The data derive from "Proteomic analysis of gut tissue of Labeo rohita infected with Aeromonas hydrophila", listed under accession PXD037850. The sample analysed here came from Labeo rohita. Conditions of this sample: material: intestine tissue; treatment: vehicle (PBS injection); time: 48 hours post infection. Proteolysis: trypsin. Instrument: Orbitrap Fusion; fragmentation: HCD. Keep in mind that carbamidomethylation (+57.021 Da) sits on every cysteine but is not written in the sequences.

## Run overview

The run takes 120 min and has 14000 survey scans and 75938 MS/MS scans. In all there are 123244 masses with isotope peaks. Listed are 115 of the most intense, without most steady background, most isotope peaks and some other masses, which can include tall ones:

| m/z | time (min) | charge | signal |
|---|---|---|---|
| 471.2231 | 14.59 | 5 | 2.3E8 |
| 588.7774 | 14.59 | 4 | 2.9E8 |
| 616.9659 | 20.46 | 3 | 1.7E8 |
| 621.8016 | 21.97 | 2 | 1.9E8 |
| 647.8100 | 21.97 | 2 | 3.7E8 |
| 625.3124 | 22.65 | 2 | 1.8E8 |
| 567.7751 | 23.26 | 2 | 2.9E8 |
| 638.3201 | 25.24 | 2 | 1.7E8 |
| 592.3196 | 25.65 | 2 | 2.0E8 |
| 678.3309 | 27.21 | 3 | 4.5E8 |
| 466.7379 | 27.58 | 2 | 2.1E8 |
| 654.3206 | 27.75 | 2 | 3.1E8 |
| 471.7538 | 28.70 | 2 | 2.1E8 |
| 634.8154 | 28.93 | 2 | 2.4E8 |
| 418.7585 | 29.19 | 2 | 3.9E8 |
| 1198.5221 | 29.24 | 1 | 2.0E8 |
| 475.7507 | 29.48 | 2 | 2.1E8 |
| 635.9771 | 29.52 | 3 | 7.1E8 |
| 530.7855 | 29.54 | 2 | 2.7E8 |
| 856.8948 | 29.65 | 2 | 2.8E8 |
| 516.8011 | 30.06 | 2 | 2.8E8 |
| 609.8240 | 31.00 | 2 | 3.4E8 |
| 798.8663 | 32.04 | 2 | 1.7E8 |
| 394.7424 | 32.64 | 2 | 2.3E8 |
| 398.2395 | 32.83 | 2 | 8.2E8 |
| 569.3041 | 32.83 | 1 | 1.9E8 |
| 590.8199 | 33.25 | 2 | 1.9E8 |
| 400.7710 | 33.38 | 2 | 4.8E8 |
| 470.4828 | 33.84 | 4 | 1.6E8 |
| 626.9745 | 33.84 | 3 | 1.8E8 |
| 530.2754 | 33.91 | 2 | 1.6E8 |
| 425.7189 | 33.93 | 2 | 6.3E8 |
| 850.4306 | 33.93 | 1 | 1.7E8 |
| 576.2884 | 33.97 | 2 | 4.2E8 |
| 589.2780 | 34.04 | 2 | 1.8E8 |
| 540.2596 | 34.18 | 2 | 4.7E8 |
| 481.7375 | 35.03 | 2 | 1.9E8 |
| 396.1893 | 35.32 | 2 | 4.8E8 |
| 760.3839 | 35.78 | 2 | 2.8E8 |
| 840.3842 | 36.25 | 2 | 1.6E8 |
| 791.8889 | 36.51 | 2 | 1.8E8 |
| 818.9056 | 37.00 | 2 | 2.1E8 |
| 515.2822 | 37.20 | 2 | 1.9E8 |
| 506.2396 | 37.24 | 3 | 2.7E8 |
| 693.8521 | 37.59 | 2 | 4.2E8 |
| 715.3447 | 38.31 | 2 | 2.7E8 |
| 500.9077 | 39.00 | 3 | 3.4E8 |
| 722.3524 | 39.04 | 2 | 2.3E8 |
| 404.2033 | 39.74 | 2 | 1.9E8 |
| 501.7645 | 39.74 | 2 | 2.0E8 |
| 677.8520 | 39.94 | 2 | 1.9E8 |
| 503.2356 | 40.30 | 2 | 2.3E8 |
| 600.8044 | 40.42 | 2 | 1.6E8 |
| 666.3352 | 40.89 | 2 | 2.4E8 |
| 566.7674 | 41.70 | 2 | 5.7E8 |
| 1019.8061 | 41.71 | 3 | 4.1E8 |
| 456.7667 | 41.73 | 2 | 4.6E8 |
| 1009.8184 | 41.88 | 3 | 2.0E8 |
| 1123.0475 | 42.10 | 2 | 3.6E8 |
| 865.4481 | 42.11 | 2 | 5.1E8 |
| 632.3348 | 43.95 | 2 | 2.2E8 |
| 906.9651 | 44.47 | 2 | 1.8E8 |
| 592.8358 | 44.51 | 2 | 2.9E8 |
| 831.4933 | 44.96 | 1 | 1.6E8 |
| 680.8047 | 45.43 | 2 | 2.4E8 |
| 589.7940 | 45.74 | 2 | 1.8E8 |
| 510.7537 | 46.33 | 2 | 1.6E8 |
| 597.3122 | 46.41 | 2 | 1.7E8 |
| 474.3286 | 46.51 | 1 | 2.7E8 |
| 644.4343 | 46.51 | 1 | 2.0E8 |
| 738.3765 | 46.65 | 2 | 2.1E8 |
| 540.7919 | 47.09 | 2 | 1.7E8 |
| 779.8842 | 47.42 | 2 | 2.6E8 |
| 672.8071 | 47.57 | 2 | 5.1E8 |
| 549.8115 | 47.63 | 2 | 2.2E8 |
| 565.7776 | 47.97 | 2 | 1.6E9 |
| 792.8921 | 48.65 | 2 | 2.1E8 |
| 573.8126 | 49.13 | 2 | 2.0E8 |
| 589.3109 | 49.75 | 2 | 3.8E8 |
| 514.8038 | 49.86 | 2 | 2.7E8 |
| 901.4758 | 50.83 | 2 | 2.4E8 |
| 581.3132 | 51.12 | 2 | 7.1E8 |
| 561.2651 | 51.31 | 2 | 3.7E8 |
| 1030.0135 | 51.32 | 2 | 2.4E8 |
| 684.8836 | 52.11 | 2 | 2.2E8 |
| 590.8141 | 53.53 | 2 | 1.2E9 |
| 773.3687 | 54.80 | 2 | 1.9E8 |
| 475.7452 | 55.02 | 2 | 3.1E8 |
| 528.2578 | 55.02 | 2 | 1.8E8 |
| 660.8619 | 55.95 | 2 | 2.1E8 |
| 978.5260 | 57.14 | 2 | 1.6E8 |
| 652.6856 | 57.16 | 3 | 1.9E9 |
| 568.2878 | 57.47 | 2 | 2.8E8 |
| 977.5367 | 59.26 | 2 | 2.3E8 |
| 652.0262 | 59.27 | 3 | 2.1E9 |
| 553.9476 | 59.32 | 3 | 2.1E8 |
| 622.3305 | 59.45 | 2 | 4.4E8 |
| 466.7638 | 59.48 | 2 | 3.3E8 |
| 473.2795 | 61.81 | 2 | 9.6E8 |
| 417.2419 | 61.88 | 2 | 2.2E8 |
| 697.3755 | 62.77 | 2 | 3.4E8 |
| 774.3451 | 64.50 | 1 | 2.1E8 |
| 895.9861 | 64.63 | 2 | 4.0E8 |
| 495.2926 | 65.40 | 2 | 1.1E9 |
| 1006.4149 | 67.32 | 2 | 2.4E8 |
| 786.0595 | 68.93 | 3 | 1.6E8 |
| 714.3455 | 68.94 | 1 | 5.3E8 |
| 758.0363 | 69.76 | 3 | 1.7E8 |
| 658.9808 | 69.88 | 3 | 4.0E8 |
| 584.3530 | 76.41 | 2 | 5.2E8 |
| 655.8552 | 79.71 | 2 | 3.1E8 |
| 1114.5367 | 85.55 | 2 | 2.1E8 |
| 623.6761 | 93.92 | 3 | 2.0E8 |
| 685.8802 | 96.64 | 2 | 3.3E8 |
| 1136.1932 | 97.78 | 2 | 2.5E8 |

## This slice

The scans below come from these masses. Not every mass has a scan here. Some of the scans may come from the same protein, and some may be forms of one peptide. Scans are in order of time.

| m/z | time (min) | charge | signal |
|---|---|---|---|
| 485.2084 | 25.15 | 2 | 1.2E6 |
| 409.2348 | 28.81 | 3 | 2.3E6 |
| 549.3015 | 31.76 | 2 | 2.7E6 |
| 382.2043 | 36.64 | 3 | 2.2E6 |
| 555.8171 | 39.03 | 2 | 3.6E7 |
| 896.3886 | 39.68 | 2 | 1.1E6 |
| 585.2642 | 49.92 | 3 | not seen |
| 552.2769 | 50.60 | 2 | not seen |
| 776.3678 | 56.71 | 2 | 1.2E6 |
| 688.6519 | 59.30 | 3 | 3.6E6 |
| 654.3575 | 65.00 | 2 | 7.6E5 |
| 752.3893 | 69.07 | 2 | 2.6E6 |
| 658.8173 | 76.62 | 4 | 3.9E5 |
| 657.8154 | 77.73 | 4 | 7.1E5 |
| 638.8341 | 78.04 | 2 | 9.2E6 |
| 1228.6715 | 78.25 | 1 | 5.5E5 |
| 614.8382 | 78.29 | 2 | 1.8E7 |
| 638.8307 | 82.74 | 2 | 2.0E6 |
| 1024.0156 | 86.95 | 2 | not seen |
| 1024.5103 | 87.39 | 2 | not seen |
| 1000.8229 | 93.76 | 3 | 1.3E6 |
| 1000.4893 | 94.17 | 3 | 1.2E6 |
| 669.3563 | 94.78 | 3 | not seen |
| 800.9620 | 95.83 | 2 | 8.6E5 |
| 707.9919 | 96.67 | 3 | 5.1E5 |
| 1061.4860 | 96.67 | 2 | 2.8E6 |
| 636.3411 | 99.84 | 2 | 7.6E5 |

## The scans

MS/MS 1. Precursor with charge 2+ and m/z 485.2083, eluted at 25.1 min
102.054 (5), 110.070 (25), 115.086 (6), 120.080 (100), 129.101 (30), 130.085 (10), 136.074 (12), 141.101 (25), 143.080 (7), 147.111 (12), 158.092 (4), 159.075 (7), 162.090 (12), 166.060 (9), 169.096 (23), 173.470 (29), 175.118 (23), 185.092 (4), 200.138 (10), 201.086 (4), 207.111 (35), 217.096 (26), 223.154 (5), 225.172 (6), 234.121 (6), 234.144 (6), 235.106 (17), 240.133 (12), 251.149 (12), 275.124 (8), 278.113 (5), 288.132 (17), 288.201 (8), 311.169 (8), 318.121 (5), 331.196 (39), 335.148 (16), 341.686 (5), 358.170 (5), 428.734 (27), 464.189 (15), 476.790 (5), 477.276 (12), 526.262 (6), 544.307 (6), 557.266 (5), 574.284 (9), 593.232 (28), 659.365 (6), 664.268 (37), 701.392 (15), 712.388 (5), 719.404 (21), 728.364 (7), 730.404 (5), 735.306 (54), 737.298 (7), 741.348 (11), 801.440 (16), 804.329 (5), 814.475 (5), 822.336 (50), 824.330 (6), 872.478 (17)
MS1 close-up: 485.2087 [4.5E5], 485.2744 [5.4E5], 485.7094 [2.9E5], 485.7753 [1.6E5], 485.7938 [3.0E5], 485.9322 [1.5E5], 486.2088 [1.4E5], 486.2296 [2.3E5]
Identified fragments: 175.12 -> y1 +R, 335.15 -> y2 +C, 464.19 -> y3 +E, 593.23 -> y4 +E, 664.27 -> y5 +A, 735.31 -> y6 +A, 822.34 -> y7 +S, 235.11 -> b2 +FS, 158.09 -> y1-NH3, 318.12 -> y2-NH3, 804.33 -> y7-H2O, 217.10 -> b2-H2O, 288.13 -> b3-H2O, 207.11 -> a2, 115.09 -> internal-AA-CO, 143.08 -> internal-AA, 159.08 -> internal-SA, 201.09 -> internal-AE, 102.05 -> E immonium, 120.08 -> F immonium
Possible peptides:
#1 FSAAEECR	very high

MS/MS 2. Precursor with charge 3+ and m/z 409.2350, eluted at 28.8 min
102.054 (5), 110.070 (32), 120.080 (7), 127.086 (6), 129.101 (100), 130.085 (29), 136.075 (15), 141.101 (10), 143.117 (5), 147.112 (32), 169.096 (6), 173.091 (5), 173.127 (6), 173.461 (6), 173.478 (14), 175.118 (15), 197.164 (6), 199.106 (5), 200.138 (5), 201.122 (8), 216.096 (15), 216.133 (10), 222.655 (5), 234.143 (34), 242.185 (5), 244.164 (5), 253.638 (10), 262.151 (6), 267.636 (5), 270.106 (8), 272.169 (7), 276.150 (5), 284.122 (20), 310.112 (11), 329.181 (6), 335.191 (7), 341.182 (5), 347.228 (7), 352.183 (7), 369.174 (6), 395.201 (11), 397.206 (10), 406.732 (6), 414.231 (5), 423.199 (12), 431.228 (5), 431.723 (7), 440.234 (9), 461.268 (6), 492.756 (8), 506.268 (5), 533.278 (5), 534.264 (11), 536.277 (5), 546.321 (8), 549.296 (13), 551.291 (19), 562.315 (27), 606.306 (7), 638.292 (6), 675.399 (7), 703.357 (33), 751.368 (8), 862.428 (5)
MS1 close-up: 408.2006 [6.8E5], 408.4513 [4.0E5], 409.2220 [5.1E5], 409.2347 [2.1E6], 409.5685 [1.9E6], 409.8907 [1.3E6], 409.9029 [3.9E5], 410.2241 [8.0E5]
Identified fragments: 147.11 -> y1 +K, 234.14 -> y2 +S, 347.23 -> y3 +L, 461.27 -> y4 +N, 562.32 -> y5 +T, 675.40 -> y6 +I, 406.73 -> y7²⁺ +H, 492.76 -> y9²⁺ +GD, 549.30 -> y10²⁺ +L, 242.19 -> b2 +KL, 414.23 -> b4 +GD, 551.29 -> b5 +H, 276.15 -> b5²⁺, 440.23 -> b8²⁺ +ITN, 129.10 -> y1-H2O, 130.09 -> y1-NH3, 216.13 -> y2-H2O, 141.10 -> b3-H2O²⁺, 397.21 -> b4-NH3, 199.11 -> b4-NH3²⁺, 533.28 -> b5-H2O, 534.26 -> b5-NH3, 267.64 -> b5-NH3²⁺, 862.43 -> b8-NH3, 431.23 -> b8-H2O²⁺, 431.72 -> b8-NH3²⁺, 173.13 -> internal-LS-CO, 201.12 -> internal-LS, 216.10 -> internal-TN, 310.11 -> internal-GDH, 329.18 -> internal-ITN, 423.20 -> internal-LGDH, 110.07 -> H immonium
Possible peptides:
#1 KLGDHITNLSK	low
#2 KIGDHITNLSK	low
The I/L forms fit the peaks equally well.

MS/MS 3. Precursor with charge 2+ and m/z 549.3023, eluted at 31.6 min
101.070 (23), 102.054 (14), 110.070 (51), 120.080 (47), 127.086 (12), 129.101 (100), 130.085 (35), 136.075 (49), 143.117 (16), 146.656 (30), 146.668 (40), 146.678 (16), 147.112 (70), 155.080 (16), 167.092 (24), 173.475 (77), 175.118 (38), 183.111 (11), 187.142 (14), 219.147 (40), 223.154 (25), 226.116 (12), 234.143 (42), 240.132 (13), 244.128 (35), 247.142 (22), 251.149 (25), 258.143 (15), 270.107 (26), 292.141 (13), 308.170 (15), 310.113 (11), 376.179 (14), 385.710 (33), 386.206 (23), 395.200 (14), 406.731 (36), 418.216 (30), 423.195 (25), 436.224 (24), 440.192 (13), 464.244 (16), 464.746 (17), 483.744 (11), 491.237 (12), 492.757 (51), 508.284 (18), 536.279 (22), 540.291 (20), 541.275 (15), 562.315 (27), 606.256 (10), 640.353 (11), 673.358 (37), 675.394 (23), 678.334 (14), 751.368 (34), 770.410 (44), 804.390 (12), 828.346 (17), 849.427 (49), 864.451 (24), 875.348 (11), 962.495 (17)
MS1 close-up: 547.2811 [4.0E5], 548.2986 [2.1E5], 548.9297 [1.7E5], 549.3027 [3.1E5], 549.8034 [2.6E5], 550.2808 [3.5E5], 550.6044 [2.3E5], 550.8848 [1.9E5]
Identified fragments: 147.11 -> y1 +K, 234.14 -> y2 +S, 562.32 -> y5 +TNL, 675.39 -> y6 +I, 406.73 -> y7²⁺ +H, 464.24 -> y8²⁺ +D, 492.76 -> y9²⁺ +G, 423.20 -> b4, 536.28 -> b5 +I, 751.37 -> b7 +TN, 864.45 -> b8 +L, 129.10 -> y1-H2O, 130.09 -> y1-NH3, 143.12 -> a2, 258.14 -> a3, 395.20 -> a4, 508.28 -> a5, 540.29 -> precursor-H2O²⁺, 310.11 -> internal-GDH, 110.07 -> H immonium, 464.75 -> y8²⁺ iso1
Possible peptides:
#1 LGDHITNLSK	low
#2 IGDHITNLSK	low
The I/L forms fit the peaks equally well.

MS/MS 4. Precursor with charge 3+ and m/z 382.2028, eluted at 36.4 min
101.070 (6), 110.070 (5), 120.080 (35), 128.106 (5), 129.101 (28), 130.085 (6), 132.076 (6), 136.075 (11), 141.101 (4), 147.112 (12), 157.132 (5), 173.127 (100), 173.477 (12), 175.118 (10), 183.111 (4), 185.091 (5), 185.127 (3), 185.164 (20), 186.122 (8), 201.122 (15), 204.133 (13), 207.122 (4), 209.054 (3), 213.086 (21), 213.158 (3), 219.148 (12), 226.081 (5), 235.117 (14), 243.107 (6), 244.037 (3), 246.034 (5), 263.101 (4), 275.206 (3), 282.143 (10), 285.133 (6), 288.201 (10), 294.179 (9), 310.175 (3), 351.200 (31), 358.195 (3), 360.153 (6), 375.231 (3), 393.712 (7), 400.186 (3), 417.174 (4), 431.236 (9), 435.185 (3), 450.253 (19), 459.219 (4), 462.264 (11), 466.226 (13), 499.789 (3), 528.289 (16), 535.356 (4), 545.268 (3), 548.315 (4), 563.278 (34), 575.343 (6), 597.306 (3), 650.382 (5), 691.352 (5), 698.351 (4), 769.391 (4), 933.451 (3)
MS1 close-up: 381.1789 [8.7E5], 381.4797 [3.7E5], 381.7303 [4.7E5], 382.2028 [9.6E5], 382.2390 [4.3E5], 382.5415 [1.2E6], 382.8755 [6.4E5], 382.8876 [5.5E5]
Identified fragments: no assignments
Possible peptides: unknown

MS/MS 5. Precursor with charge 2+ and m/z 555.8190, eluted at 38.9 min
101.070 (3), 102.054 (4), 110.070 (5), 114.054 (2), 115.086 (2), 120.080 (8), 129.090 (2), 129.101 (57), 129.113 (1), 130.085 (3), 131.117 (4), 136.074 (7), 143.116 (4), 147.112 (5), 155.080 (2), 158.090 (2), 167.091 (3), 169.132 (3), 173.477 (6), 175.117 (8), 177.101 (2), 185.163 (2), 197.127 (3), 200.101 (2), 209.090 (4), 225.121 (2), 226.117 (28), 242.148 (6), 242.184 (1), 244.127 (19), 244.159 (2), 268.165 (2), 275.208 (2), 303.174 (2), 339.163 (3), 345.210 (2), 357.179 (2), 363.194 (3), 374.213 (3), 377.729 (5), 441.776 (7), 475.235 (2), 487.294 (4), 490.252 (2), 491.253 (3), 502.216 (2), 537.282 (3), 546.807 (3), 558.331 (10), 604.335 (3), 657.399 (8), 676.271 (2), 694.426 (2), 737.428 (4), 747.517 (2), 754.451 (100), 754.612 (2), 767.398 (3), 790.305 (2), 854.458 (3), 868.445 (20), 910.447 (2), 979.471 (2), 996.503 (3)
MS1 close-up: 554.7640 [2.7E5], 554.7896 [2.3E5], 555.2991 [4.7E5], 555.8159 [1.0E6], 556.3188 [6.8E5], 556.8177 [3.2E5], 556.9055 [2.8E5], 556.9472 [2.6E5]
Identified fragments: 175.12 -> y1 +R, 303.17 -> y2 +Q, 374.21 -> y3 +A, 487.29 -> y4 +L, 558.33 -> y5 +A, 657.40 -> y6 +V, 754.45 -> y7 +P, 377.73 -> y7²⁺, 441.78 -> y8²⁺ +K, 114.05 -> b1 +(ac)-A, 158.09 -> y1-NH3, 737.43 -> y7-NH3, 339.16 -> b3-H2O, 546.81 -> precursor-H2O²⁺, 268.17 -> internal-PVA, 101.07 -> Q immonium, 129.11 -> R immonium
Possible peptides:
#1 (ac)-ADKPVALAQR	very high

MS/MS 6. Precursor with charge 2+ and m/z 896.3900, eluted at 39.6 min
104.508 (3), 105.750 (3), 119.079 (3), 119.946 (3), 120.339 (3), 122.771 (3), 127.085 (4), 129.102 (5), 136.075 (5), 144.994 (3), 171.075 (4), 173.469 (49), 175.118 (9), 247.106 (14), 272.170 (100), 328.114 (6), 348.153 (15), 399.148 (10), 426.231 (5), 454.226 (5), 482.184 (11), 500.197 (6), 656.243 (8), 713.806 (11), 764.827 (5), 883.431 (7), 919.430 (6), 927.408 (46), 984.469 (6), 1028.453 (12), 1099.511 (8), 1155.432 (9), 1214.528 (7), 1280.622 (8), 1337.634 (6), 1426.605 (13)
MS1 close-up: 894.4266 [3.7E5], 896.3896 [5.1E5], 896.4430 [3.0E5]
Identified fragments: 175.12 -> y1 +R, 272.17 -> y2 +P, 927.41 -> y8, 1028.45 -> y9 +T, 1099.51 -> y10 +A, 1214.53 -> y11 +D, 1426.61 -> y13 +PD, 713.81 -> y13²⁺, 247.11 -> b2-H2O, 348.15 -> b3-H2O, 328.11 -> internal-PDD, 399.15 -> internal-PDDA, 500.20 -> internal-PDDAT, 136.08 -> Y immonium
Possible peptides:
#1 YTTPDDATPEQGEDPR	high

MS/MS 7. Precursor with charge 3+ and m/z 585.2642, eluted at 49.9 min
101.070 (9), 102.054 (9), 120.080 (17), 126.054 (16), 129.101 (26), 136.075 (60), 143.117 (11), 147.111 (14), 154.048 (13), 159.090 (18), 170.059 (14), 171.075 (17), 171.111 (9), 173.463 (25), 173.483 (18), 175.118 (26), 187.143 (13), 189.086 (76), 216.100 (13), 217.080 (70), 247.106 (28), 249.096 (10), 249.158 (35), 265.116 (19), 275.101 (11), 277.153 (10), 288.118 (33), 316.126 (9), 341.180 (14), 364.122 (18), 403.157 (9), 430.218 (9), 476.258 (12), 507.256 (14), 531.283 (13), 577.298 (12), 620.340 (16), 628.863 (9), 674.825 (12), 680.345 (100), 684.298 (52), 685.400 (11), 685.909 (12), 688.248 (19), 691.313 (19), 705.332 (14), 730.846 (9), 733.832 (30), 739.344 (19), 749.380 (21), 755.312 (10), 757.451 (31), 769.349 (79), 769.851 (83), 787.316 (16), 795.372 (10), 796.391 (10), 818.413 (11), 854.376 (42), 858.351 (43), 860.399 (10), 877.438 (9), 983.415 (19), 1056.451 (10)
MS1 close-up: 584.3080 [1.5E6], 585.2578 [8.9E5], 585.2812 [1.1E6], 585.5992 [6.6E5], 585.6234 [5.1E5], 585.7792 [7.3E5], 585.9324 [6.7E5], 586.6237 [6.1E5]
Identified fragments: 175.12 -> y1 +R, 680.35 -> y5, 795.37 -> y6 +D, 684.30 -> y11²⁺, 733.83 -> y12²⁺ +V, 769.35 -> y13²⁺ +A, 217.08 -> b2 +SE, 288.12 -> b3 +A, 189.09 -> a2, 102.05 -> E immonium, 120.08 -> F immonium, 769.85 -> y13²⁺ iso1
Possible peptides:
#1 SEAVGERDDDPNFFR	high

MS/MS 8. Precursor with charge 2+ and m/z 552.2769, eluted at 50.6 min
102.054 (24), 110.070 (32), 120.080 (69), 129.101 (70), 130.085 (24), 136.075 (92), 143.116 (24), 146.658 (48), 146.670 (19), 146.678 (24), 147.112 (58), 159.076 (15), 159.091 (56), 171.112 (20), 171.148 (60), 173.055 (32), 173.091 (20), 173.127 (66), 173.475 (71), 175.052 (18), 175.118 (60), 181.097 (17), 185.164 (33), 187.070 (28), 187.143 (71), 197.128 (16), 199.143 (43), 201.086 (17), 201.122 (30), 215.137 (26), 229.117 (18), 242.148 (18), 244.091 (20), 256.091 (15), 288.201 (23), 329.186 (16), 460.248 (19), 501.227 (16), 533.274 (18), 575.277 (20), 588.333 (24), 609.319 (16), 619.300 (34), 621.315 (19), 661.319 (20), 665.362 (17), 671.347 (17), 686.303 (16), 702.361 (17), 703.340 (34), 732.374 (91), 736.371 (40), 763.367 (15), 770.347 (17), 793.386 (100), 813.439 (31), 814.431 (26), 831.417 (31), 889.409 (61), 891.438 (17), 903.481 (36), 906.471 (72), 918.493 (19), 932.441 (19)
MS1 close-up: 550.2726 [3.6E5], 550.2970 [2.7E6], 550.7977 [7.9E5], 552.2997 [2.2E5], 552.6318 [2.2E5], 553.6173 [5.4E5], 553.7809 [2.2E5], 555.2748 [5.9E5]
Identified fragments: 175.12 -> y1 +R, 460.25 -> y4 +EGV, 575.28 -> y5 +D, 889.41 -> y7 +WQ, 215.14 -> b2 +TL, 686.30 -> y6-NH3, 197.13 -> b2-H2O, 187.14 -> a2, 102.05 -> E immonium, 159.09 -> W immonium
Possible peptides:
#1 TLWQDEGVR	high

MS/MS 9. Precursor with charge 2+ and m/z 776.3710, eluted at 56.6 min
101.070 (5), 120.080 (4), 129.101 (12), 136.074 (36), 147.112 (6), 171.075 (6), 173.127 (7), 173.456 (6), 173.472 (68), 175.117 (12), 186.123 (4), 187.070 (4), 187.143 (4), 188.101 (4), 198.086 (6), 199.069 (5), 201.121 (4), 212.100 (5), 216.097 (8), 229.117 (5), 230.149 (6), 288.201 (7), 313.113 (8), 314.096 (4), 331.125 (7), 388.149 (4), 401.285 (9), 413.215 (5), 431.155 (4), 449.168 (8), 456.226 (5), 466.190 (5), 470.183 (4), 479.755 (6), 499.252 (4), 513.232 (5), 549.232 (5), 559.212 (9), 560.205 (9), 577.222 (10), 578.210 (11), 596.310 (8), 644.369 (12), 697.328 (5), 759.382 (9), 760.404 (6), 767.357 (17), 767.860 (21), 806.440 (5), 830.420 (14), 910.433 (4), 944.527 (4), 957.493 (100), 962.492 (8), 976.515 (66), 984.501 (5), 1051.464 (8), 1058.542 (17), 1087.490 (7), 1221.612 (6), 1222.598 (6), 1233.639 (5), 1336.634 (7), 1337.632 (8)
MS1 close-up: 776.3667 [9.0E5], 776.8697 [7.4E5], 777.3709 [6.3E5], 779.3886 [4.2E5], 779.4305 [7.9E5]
Identified fragments: 175.12 -> y1 +R, 288.20 -> y2 +L, 401.29 -> y3 +L, 644.37 -> y5 +QD, 957.49 -> y8 +PTD, 1058.54 -> y9 +T, 1221.61 -> y10 +Y, 1336.63 -> y11 +D, 216.10 -> b2 +QS, 331.13 -> b3 +D, 198.09 -> b2-H2O, 199.07 -> b2-NH3, 313.11 -> b3-H2O, 314.10 -> b3-NH3, 577.22 -> b5-H2O, 578.21 -> b5-NH3, 101.07 -> a1, 188.10 -> a2, 767.36 -> precursor-H2O²⁺, 201.12 -> internal-DL-CO, 229.12 -> internal-DL, 136.07 -> Y immonium, 767.86 -> precursor-H2O²⁺ iso1, 1337.63 -> y11 iso1
Possible peptides:
#1 QSDYTPTDQDLLR	very high

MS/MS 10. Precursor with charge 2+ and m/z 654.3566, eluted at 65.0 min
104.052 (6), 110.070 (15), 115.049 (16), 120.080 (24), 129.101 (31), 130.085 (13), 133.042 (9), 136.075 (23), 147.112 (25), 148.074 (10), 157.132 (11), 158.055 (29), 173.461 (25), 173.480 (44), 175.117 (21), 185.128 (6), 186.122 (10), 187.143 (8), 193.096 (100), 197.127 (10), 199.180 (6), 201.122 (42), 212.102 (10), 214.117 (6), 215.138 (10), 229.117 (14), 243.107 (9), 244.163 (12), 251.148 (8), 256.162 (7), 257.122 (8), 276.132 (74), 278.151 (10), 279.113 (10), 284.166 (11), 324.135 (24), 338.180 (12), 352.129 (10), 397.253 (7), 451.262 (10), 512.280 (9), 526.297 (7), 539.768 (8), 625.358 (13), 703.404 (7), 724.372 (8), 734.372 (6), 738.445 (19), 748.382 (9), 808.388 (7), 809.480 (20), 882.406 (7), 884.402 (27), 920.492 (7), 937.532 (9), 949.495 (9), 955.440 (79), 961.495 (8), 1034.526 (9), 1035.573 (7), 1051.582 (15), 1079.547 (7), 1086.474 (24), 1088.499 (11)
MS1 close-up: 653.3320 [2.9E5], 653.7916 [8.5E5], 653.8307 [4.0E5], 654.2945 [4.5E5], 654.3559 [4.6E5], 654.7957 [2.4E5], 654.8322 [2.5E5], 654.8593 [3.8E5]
Identified fragments: 147.11 -> y1 +K, 284.17 -> y2 +H, 397.25 -> y3 +L, 512.28 -> y4 +D, 625.36 -> y5 +L, 738.45 -> y6 +L, 809.48 -> y7 +A, 937.53 -> y8 +Q, 1051.58 -> y9 +N, 526.30 -> y9²⁺, 158.06 -> b1 +(carb)-N, 257.12 -> b2 +V, 129.10 -> y1-H2O, 130.09 -> y1-NH3, 110.07 -> H immonium
Possible peptides:
#1 (carb)-NVNQALLDLHK	high

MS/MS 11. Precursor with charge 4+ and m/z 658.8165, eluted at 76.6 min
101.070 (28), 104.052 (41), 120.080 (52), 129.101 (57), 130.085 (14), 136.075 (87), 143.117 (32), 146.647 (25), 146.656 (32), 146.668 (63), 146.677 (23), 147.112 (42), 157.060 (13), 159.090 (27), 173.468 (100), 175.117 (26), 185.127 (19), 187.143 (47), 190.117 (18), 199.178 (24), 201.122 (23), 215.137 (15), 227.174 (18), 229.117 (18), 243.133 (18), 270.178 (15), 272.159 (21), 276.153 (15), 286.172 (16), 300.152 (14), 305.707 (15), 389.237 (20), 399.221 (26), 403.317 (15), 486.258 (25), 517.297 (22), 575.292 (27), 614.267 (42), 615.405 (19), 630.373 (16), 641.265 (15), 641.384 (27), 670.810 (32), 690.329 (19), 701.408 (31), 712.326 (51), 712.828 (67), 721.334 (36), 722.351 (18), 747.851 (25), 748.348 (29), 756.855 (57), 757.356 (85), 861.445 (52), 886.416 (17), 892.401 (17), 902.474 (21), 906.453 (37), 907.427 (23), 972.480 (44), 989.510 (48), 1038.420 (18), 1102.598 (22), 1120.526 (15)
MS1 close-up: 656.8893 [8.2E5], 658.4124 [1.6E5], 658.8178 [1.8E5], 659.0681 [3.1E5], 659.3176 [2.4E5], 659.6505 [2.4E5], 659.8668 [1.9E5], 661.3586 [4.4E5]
Identified fragments: 147.11 -> y1 +K, 276.15 -> y2 +E, 389.24 -> y3 +L, 517.30 -> y4 +Q, 630.37 -> y5 +L, 701.41 -> y6 +A, 861.45 -> y7 +C, 989.51 -> y8 +Q, 1120.53 -> y9 +M, 614.27 -> b10²⁺, 670.81 -> b11²⁺ +L, 721.33 -> b12²⁺ +T, 756.86 -> b13²⁺ +A, 886.42 -> b15²⁺ +MQ, 129.10 -> y1-H2O, 130.09 -> y1-NH3, 972.48 -> y8-NH3, 486.26 -> y8-H2O²⁺, 712.33 -> b12-H2O²⁺, 712.83 -> b12-NH3²⁺, 747.85 -> b13-H2O²⁺, 748.35 -> b13-NH3²⁺, 272.16 -> internal-GLT, 286.17 -> internal-LTA, 101.07 -> Q immonium, 104.05 -> M immonium, 159.09 -> W immonium, 757.36 -> b13²⁺ iso1
Possible peptides:
#1 KPERDEWDNGLTAMQCALQLEK	very high

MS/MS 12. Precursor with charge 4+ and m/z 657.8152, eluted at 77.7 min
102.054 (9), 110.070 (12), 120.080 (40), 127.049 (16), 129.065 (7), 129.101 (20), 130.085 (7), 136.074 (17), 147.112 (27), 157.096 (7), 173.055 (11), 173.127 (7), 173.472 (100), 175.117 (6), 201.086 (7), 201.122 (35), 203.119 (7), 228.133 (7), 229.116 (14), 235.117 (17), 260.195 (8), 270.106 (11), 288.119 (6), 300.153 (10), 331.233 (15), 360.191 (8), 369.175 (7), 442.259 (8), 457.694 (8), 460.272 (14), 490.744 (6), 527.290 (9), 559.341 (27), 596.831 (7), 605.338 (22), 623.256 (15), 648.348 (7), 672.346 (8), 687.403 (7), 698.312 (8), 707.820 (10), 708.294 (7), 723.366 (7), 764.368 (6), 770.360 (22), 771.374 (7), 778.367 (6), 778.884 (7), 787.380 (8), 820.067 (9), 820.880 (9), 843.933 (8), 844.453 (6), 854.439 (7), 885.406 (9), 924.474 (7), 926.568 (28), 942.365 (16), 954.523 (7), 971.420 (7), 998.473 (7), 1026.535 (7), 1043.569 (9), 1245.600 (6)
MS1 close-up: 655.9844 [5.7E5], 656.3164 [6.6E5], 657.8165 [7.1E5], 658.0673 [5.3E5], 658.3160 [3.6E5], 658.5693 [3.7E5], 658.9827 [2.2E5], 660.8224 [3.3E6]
Identified fragments: 147.11 -> y1 +K, 260.20 -> y2 +I, 331.23 -> y3 +A, 460.27 -> y4 +E, 559.34 -> y5 +V, 687.40 -> y6 +Q, 1043.57 -> y9 +LNE, 672.35 -> y11²⁺ +HY, 843.93 -> y14²⁺ +LET, 173.06 -> b2 +GD, 270.11 -> b3 +P, 942.37 -> b8, 971.42 -> b16²⁺, 129.10 -> y1-H2O, 130.09 -> y1-NH3, 442.26 -> y4-H2O, 1026.54 -> y9-NH3, 778.88 -> y13-NH3²⁺, 300.15 -> internal-VEA, 623.26 -> internal-PHLCD, 102.05 -> E immonium, 110.07 -> H immonium, 120.08 -> F immonium, 136.07 -> Y immonium
Possible peptides:
#1 GDPHLCDFLETHYLNEQVEAIK	very high

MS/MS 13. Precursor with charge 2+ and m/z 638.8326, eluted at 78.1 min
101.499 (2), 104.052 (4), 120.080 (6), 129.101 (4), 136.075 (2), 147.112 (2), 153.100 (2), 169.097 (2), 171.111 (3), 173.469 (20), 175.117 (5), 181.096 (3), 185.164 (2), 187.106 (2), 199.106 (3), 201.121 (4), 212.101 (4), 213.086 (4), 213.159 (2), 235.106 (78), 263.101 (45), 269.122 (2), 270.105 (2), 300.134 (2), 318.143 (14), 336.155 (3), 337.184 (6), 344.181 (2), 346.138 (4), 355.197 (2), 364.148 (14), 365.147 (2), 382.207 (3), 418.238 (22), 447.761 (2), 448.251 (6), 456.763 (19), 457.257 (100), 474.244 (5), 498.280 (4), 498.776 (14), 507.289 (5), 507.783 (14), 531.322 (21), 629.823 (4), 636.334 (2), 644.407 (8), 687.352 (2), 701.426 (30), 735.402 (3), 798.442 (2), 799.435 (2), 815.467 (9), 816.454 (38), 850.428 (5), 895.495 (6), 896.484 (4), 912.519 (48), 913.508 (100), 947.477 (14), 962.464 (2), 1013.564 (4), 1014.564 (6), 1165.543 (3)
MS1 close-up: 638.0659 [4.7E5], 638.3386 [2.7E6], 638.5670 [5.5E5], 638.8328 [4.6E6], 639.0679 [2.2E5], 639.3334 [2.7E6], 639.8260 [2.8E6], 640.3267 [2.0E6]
Identified fragments: 175.12 -> y1 +R, 418.24 -> y4 +GSV, 531.32 -> y5 +L, 644.41 -> y6 +L, 701.43 -> y7 +G, 816.45 -> y8 +N(deam), 913.51 -> y9 +P, 457.26 -> y9²⁺, 507.78 -> y10²⁺ +T, 263.10 -> b2 +DF, 364.15 -> b3 +T, 798.44 -> y8-H2O, 799.44 -> y8-NH3, 895.50 -> y9-H2O, 896.48 -> y9-NH3, 448.25 -> y9-H2O²⁺, 498.78 -> y10-H2O²⁺, 346.14 -> b3-H2O, 235.11 -> a2, 336.16 -> a3, 629.82 -> precursor-H2O²⁺, 169.10 -> internal-SV-H2O, 171.11 -> internal-GL, 181.10 -> internal-TP-H2O, 187.11 -> internal-SV, 199.11 -> internal-TP, 213.09 -> internal-PN(deam), 270.11 -> internal-PN(deam)G, 120.08 -> F immonium
Possible peptides:
#1 DFTPN(deam)GLLGSVR	very high

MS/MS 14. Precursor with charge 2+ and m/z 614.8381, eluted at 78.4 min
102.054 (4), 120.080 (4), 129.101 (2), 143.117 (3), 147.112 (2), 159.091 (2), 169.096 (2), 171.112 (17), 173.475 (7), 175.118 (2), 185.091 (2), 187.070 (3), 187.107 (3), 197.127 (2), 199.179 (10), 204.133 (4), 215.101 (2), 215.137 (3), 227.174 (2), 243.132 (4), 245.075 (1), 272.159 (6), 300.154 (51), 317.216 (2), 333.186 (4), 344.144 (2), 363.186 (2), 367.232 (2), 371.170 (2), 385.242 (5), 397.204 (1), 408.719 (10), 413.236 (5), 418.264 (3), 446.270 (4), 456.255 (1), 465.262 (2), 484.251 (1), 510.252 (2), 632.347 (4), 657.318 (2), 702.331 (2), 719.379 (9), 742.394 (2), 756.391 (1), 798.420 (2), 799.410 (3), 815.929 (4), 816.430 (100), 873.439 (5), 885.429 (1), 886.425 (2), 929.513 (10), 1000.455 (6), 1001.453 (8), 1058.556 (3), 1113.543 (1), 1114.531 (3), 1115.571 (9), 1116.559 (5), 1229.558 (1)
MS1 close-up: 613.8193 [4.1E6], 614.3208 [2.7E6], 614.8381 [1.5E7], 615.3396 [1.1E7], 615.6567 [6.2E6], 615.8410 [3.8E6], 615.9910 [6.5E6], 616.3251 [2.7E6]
Identified fragments: 175.12 -> y1 +R, 333.19 -> y3 +GT, 446.27 -> y4 +L, 632.35 -> y5 +W, 719.38 -> y6 +S, 816.43 -> y7 +P, 408.72 -> y7²⁺, 929.51 -> y8 +L, 465.26 -> y8²⁺, 1058.56 -> y9 +E, 1115.57 -> y10 +G, 171.11 -> b2 +LG, 300.15 -> b3 +E, 413.24 -> b4 +L, 798.42 -> y7-H2O, 799.41 -> y7-NH3, 456.26 -> y8-H2O²⁺, 143.12 -> a2, 272.16 -> a3, 385.24 -> a4, 185.09 -> internal-PS, 187.07 -> internal-GE, 215.14 -> internal-EL-CO, 243.13 -> internal-EL, 371.17 -> internal-PSW, 397.20 -> internal-GELP, 484.25 -> internal-LPSW, 102.05 -> E immonium, 159.09 -> W immonium
Possible peptides:
#1 LGELPSWLGTR	very high

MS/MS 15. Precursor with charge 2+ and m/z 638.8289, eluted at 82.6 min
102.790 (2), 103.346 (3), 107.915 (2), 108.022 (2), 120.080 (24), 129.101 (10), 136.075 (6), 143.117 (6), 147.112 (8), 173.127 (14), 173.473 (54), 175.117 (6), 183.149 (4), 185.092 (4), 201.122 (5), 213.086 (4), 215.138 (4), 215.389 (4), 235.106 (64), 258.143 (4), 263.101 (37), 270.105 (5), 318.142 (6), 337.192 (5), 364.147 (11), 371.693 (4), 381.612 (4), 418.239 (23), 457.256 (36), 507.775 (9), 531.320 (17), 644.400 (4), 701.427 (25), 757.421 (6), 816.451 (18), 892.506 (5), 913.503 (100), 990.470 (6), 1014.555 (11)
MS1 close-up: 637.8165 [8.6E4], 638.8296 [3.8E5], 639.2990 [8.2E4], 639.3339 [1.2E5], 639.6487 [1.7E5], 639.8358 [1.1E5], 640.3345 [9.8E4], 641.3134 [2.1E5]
The same precursor as scan 13, but 4 min later. Recurring here: scan 13's y4, y5, y6, y7, y8, y9, y9²⁺ and y10²⁺.
Identified fragments: 175.12 -> y1 +R, 418.24 -> y4 +GSV, 531.32 -> y5 +L, 644.40 -> y6 +L, 701.43 -> y7 +G, 816.45 -> y8 +N(deam), 913.50 -> y9 +P, 457.26 -> y9²⁺, 1014.56 -> y10 +T, 507.78 -> y10²⁺, 263.10 -> b2 +DF, 364.15 -> b3 +T, 235.11 -> a2, 185.09 -> internal-PN(deam)-CO, 213.09 -> internal-PN(deam), 258.14 -> internal-LGS, 270.11 -> internal-PN(deam)G, 120.08 -> F immonium
Possible peptides:
#1 DFTPN(deam)GLLGSVR	very high

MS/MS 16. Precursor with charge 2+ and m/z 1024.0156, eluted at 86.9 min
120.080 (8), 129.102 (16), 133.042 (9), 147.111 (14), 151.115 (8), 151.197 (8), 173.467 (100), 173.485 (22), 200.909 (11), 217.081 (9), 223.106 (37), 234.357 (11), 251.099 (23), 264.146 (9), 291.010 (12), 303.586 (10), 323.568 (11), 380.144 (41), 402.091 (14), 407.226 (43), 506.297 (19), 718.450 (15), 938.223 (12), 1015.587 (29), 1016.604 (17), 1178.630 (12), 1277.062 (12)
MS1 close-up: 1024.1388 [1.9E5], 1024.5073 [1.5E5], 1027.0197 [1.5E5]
Identified fragments: 147.11 -> y1 +K, 407.23 -> y3 +PY, 506.30 -> y4 +V, 718.45 -> y6 +LV, 251.10 -> b2 +SY, 380.14 -> b3 +E, 129.10 -> y1-H2O, 223.11 -> a2, 133.04 -> C(cam) immonium
Possible peptides:
#1 SYELCDTYPTVLVVPYK	moderate

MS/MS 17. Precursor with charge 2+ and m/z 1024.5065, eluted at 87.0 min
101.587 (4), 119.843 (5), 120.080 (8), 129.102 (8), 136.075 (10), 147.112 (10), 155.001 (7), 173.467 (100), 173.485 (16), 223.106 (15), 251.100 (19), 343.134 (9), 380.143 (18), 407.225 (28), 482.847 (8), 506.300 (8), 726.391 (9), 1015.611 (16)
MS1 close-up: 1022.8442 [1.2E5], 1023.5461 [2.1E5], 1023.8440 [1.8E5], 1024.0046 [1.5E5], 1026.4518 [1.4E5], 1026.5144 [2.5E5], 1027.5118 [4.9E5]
Identified fragments: 147.11 -> y1 +K, 407.23 -> y3 +PY, 506.30 -> y4 +V, 1015.61 -> y9, 251.10 -> b2 +SY, 380.14 -> b3 +E, 129.10 -> y1-H2O, 223.11 -> a2, 136.08 -> Y immonium
Possible peptides:
#1 SYELCDTYPTVLVVPYK picked at isotope +1	high

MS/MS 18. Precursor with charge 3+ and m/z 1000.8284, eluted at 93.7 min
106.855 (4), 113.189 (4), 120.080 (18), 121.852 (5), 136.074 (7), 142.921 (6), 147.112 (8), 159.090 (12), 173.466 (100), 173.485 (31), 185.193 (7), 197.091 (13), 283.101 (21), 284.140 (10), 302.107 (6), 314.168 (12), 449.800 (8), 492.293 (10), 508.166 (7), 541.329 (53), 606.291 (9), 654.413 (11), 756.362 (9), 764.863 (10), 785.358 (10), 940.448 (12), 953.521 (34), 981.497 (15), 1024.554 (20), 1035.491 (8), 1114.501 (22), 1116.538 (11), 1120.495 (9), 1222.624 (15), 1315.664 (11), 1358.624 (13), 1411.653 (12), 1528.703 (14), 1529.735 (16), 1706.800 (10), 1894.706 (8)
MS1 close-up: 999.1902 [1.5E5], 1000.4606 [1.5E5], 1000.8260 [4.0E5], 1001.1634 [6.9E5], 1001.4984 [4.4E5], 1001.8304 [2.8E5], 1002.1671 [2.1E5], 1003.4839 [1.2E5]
Identified fragments: 147.11 -> y1 +K, 1116.54 -> y10, 1528.70 -> y13 +PWE, 764.86 -> y13²⁺, 492.29 -> b4, 1114.50 -> b10, 606.29 -> b11²⁺ +P, 1358.62 -> b12 +F, 756.36 -> y13-NH3²⁺, 981.50 -> b9-H2O, 120.08 -> F immonium, 159.09 -> W immonium
Possible peptides:
#1 HIIQFGSTDDPFLPWEEQQEVADGLK picked at isotope +1	moderate
#2 EGNAGELQVSDGHFIQFFAPSDLPPLSK	very low
Another sequence also explains some of the peaks.

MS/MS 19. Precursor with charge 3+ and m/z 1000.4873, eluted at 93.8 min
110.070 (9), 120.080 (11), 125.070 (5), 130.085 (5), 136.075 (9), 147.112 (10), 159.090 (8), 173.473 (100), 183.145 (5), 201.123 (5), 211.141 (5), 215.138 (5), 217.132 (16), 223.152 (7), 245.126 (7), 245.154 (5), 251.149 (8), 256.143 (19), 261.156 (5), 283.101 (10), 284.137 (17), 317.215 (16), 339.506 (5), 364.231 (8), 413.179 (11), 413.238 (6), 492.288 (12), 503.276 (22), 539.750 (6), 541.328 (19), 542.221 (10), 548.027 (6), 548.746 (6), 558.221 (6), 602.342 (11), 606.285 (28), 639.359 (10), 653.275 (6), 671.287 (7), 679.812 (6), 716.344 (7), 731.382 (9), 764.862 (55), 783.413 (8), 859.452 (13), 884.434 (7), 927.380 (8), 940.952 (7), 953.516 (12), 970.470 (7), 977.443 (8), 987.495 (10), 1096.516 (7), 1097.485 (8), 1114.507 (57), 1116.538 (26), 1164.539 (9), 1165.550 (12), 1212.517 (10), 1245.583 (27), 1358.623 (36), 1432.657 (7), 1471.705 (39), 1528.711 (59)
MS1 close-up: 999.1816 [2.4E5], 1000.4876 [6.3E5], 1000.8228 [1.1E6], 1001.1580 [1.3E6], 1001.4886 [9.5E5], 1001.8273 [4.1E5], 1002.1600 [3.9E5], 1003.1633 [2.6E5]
Identified fragments: 147.11 -> y1 +K, 317.22 -> y3 +GL, 503.28 -> y5 +AD, 602.34 -> y6 +V, 731.38 -> y7 +E, 859.45 -> y8 +Q, 987.50 -> y9 +Q, 1116.54 -> y10 +E, 1245.58 -> y11 +E, 716.34 -> y12²⁺ +W, 1528.71 -> y13 +P, 764.86 -> y13²⁺, 251.15 -> b2 +HI, 364.23 -> b3 +I, 492.29 -> b4 +Q, 639.36 -> b5 +F, 783.41 -> b7 +GS, 1114.51 -> b10 +TDD, 606.29 -> b11²⁺ +P, 1358.62 -> b12 +F, 679.81 -> b12²⁺, 1471.71 -> b13 +L, 130.09 -> y1-NH3, 970.47 -> y9-NH3, 1096.52 -> b10-H2O, 1097.49 -> b10-NH3, 548.75 -> b10-H2O²⁺, 223.15 -> a2, 211.14 -> internal-LP, 217.13 -> internal-PF-CO, 245.13 -> internal-PF, 256.14 -> internal-PW-CO, 261.16 -> internal-FL, 284.14 -> internal-PW, 413.18 -> internal-PWE, 542.22 -> internal-PWEE, 110.07 -> H immonium, 120.08 -> F immonium, 159.09 -> W immonium
Possible peptides:
#1 HIIQFGSTDDPFLPWEEQQEVADGLK	very high

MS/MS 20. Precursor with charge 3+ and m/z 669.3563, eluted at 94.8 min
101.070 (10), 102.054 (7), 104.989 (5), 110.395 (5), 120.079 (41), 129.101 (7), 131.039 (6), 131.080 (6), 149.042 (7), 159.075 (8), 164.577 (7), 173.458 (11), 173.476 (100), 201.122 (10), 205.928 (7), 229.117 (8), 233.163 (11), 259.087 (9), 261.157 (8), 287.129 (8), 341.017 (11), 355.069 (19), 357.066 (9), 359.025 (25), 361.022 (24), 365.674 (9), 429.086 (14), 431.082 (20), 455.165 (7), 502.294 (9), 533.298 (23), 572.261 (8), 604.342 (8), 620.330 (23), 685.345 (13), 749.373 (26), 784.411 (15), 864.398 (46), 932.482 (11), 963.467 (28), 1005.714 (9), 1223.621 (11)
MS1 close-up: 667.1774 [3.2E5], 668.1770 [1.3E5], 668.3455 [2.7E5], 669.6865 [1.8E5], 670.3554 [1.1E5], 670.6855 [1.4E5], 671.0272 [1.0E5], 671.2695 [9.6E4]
Identified fragments: no assignments
Possible peptides: not identified

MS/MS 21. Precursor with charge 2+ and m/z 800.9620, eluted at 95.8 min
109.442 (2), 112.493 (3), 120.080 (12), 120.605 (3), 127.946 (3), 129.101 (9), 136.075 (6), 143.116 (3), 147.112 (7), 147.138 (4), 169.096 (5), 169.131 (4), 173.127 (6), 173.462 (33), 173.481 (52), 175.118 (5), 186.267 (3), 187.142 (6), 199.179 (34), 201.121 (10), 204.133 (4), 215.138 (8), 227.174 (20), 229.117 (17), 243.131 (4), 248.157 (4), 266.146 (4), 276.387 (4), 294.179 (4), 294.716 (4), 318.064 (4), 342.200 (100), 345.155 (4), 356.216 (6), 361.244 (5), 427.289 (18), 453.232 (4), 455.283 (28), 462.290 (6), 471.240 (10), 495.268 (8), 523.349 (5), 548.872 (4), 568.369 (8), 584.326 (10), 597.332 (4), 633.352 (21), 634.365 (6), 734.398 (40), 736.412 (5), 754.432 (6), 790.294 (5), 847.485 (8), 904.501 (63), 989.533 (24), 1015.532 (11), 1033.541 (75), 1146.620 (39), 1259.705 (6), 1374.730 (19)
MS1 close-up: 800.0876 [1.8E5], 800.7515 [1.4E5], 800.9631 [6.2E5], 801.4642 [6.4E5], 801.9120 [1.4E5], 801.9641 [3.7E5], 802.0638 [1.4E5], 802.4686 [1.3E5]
Identified fragments: 147.11 -> y1 +K, 248.16 -> y2 +T, 361.24 -> y3 +L, 462.29 -> y4 +T, 633.35 -> y6 +GN, 734.40 -> y7 +T, 847.49 -> y8 +L, 904.50 -> y9 +G, 1033.54 -> y10 +E, 1146.62 -> y11 +L, 1259.71 -> y12 +L, 1374.73 -> y13 +D, 227.17 -> b2 +LL, 342.20 -> b3 +D, 455.28 -> b4 +L, 568.37 -> b5 +L, 754.43 -> b7 +EG, 129.10 -> y1-H2O, 1015.53 -> y10-H2O, 736.41 -> b7-H2O, 199.18 -> a2, 427.29 -> a4, 187.14 -> internal-LT-CO, 201.12 -> internal-LD-CO, 215.14 -> internal-LT, 229.12 -> internal-LD, 243.13 -> internal-LE, 356.22 -> internal-LLE, 471.24 -> internal-DLLE
Possible peptides:
#1 LLDLLEGLTGNTLTK	very high

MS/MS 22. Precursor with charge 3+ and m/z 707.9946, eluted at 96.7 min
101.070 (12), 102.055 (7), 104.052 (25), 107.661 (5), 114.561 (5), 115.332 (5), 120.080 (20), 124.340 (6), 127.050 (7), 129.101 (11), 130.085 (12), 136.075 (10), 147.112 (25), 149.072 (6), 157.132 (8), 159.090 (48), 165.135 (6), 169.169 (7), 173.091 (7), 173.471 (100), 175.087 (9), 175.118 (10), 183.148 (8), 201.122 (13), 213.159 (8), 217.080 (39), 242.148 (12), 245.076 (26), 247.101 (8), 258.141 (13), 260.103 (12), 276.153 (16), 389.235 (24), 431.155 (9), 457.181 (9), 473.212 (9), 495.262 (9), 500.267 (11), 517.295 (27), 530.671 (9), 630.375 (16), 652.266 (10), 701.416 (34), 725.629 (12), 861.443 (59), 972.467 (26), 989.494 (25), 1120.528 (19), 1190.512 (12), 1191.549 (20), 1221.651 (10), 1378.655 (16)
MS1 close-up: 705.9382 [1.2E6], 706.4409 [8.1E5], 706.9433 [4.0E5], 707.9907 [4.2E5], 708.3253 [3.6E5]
Compared with scan 11, this peptide measures about 510.27 Da lighter. Shared peaks include that scan's y2, y3, y4, y5, y6, y7, y8 and y9.
Identified fragments: 147.11 -> y1 +K, 276.15 -> y2 +E, 389.24 -> y3 +L, 517.30 -> y4 +Q, 630.38 -> y5 +L, 701.42 -> y6 +A, 861.44 -> y7 +C, 989.49 -> y8 +Q, 495.26 -> y8²⁺, 1120.53 -> y9 +M, 245.08 -> b2 +DE, 431.16 -> b3 +W, 129.10 -> y1-H2O, 130.09 -> y1-NH3, 258.14 -> y2-H2O, 500.27 -> y4-NH3, 972.47 -> y8-NH3, 217.08 -> a2, 173.09 -> internal-TA, 242.15 -> internal-LQ, 260.10 -> internal-MQ, 473.21 -> internal-QCAL, 101.07 -> Q immonium, 102.06 -> E immonium, 104.05 -> M immonium, 159.09 -> W immonium
Possible peptides:
#1 DEWDNGLTAMQCALQLEK	very high

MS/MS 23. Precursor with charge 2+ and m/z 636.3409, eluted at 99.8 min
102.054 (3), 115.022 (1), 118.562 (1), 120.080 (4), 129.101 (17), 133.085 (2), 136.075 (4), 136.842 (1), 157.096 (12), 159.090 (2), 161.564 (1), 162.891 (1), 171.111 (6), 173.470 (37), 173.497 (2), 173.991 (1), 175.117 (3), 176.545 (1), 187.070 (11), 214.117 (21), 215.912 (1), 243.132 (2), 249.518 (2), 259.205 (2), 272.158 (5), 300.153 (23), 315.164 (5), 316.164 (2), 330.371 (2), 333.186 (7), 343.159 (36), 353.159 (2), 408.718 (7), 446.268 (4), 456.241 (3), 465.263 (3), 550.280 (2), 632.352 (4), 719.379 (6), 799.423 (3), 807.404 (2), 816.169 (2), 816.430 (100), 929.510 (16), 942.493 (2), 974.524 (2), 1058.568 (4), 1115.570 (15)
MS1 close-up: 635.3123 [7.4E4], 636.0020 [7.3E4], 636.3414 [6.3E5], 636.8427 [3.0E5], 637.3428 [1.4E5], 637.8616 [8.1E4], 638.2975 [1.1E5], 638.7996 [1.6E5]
Compared with scan 14, this peptide measures about 43.01 Da heavier. Shared peaks include scan 14's y4, y5, y6, y7, y7²⁺, y8, y8²⁺ and y10. Moved by the same mass: scan 14's b2 to 214.12, b3 to 343.16, b4 to 456.24.
Identified fragments: 175.12 -> y1 +R, 333.19 -> y3 +GT, 446.27 -> y4 +L, 632.35 -> y5 +W, 719.38 -> y6 +S, 816.43 -> y7 +P, 408.72 -> y7²⁺, 929.51 -> y8 +L, 465.26 -> y8²⁺, 1115.57 -> y10 +GE, 157.10 -> b1 +(carb)-L, 214.12 -> b2 +G, 343.16 -> b3 +E, 456.24 -> b4 +L, 129.10 -> a1, 315.16 -> a3, 171.11 -> internal-LG, 187.07 -> internal-GE, 243.13 -> internal-EL, 272.16 -> internal-LGT, 300.15 -> internal-GEL, 102.05 -> E immonium, 159.09 -> W immonium
Possible peptides:
#1 (carb)-LGELPSWLGTR	high

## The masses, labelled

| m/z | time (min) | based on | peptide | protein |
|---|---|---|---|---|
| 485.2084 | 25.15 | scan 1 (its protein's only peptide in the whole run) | FSAAEECR | Lysosome-associated membrane glycoprotein 1 (A0ABQ8N163) (rests on one peptide) |
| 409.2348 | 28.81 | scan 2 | KLGDHITNLSK (I or L uncertain) | ferroxidase (A0A498NJB5) |
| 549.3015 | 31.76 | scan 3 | LGDHITNLSK (I or L uncertain) | ferroxidase (A0A498NJB5) |
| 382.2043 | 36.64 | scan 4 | no label | - |
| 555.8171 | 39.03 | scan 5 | (ac)-ADKPVALAQR | ATP synthase subunit mitochondrial-like protein (A0A498M8D4) |
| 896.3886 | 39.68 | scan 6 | YTTPDDATPEQGEDPR | Guanine nucleotide-binding protein G(s) subunit alpha (A0A498N3T2) |
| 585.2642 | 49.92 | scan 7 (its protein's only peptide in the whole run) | SEAVGERDDDPNFFR | Glutamate dehydrogenase (A0A498N0H7) (rests on one peptide) |
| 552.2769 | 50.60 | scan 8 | TLWQDEGVR | Guanine nucleotide-binding protein G(s) subunit alpha (A0A498N3T2) |
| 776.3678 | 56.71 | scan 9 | QSDYTPTDQDLLR | Guanine nucleotide-binding protein G(s) subunit alpha (A0A498N3T2) |
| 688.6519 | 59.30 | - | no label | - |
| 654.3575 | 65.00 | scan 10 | (carb)-NVNQALLDLHK | ferroxidase (A0A498NJB5) |
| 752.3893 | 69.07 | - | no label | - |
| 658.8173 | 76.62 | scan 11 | KPERDEWDNGLTAMQCALQLEK | ferroxidase (A0A498NJB5) |
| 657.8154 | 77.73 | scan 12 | GDPHLCDFLETHYLNEQVEAIK | ferroxidase (A0A498NJB5) |
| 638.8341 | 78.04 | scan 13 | DFTPN(deam)GLLGSVR | ATP synthase subunit mitochondrial-like protein (A0A498M8D4) |
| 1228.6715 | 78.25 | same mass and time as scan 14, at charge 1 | LGELPSWLGTR | ATP synthase subunit mitochondrial-like protein (A0A498M8D4) |
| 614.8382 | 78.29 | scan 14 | LGELPSWLGTR | ATP synthase subunit mitochondrial-like protein (A0A498M8D4) |
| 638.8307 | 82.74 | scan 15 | DFTPN(deam)GLLGSVR | ATP synthase subunit mitochondrial-like protein (A0A498M8D4) |
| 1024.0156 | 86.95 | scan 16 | SYELCDTYPTVLVVPYK (uncertain) | Myotubularin (A0A498MT66), if the peptide is right |
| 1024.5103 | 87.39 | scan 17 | SYELCDTYPTVLVVPYK picked at isotope +1 | Myotubularin (A0A498MT66) |
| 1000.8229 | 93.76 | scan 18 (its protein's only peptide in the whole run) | HIIQFGSTDDPFLPWEEQQEVADGLK picked at isotope +1 (uncertain) | Hydrolase RBBP9 (A0A498LZI5), if the peptide is right (rests on one peptide) |
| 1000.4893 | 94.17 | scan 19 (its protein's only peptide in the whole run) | HIIQFGSTDDPFLPWEEQQEVADGLK | Hydrolase RBBP9 (A0A498LZI5) (rests on one peptide) |
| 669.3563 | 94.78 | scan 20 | no label | - |
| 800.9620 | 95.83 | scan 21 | LLDLLEGLTGNTLTK | Utrophin (A0ABQ8LHI6) |
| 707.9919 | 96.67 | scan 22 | DEWDNGLTAMQCALQLEK | ferroxidase (A0A498NJB5) |
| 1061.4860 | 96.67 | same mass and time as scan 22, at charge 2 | DEWDNGLTAMQCALQLEK | ferroxidase (A0A498NJB5) |
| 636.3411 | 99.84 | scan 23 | (carb)-LGELPSWLGTR | ATP synthase subunit mitochondrial-like protein (A0A498M8D4) |

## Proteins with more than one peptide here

- Scans 2, 3, 10, 11, 12 and 22: 6 peptides of ferroxidase (ROHU_016660, A0A498NJB5). These scans cover residues 798-830 and 836-868 of its 891 residues.
- Scans 5, 13, 14, 15 and 23: 3 peptides of ATP synthase subunit mitochondrial-like protein (ROHU_013509, A0A498M8D4). These scans cover residues 2-11 and 18-40 of its 89 residues.
- Scans 6, 8 and 9: 3 peptides of Guanine nucleotide-binding protein G(s) subunit alpha (ROHU_020113, A0A498N3T2). These scans cover residues 176-184, 211-223 and 342-357 of its 879 residues.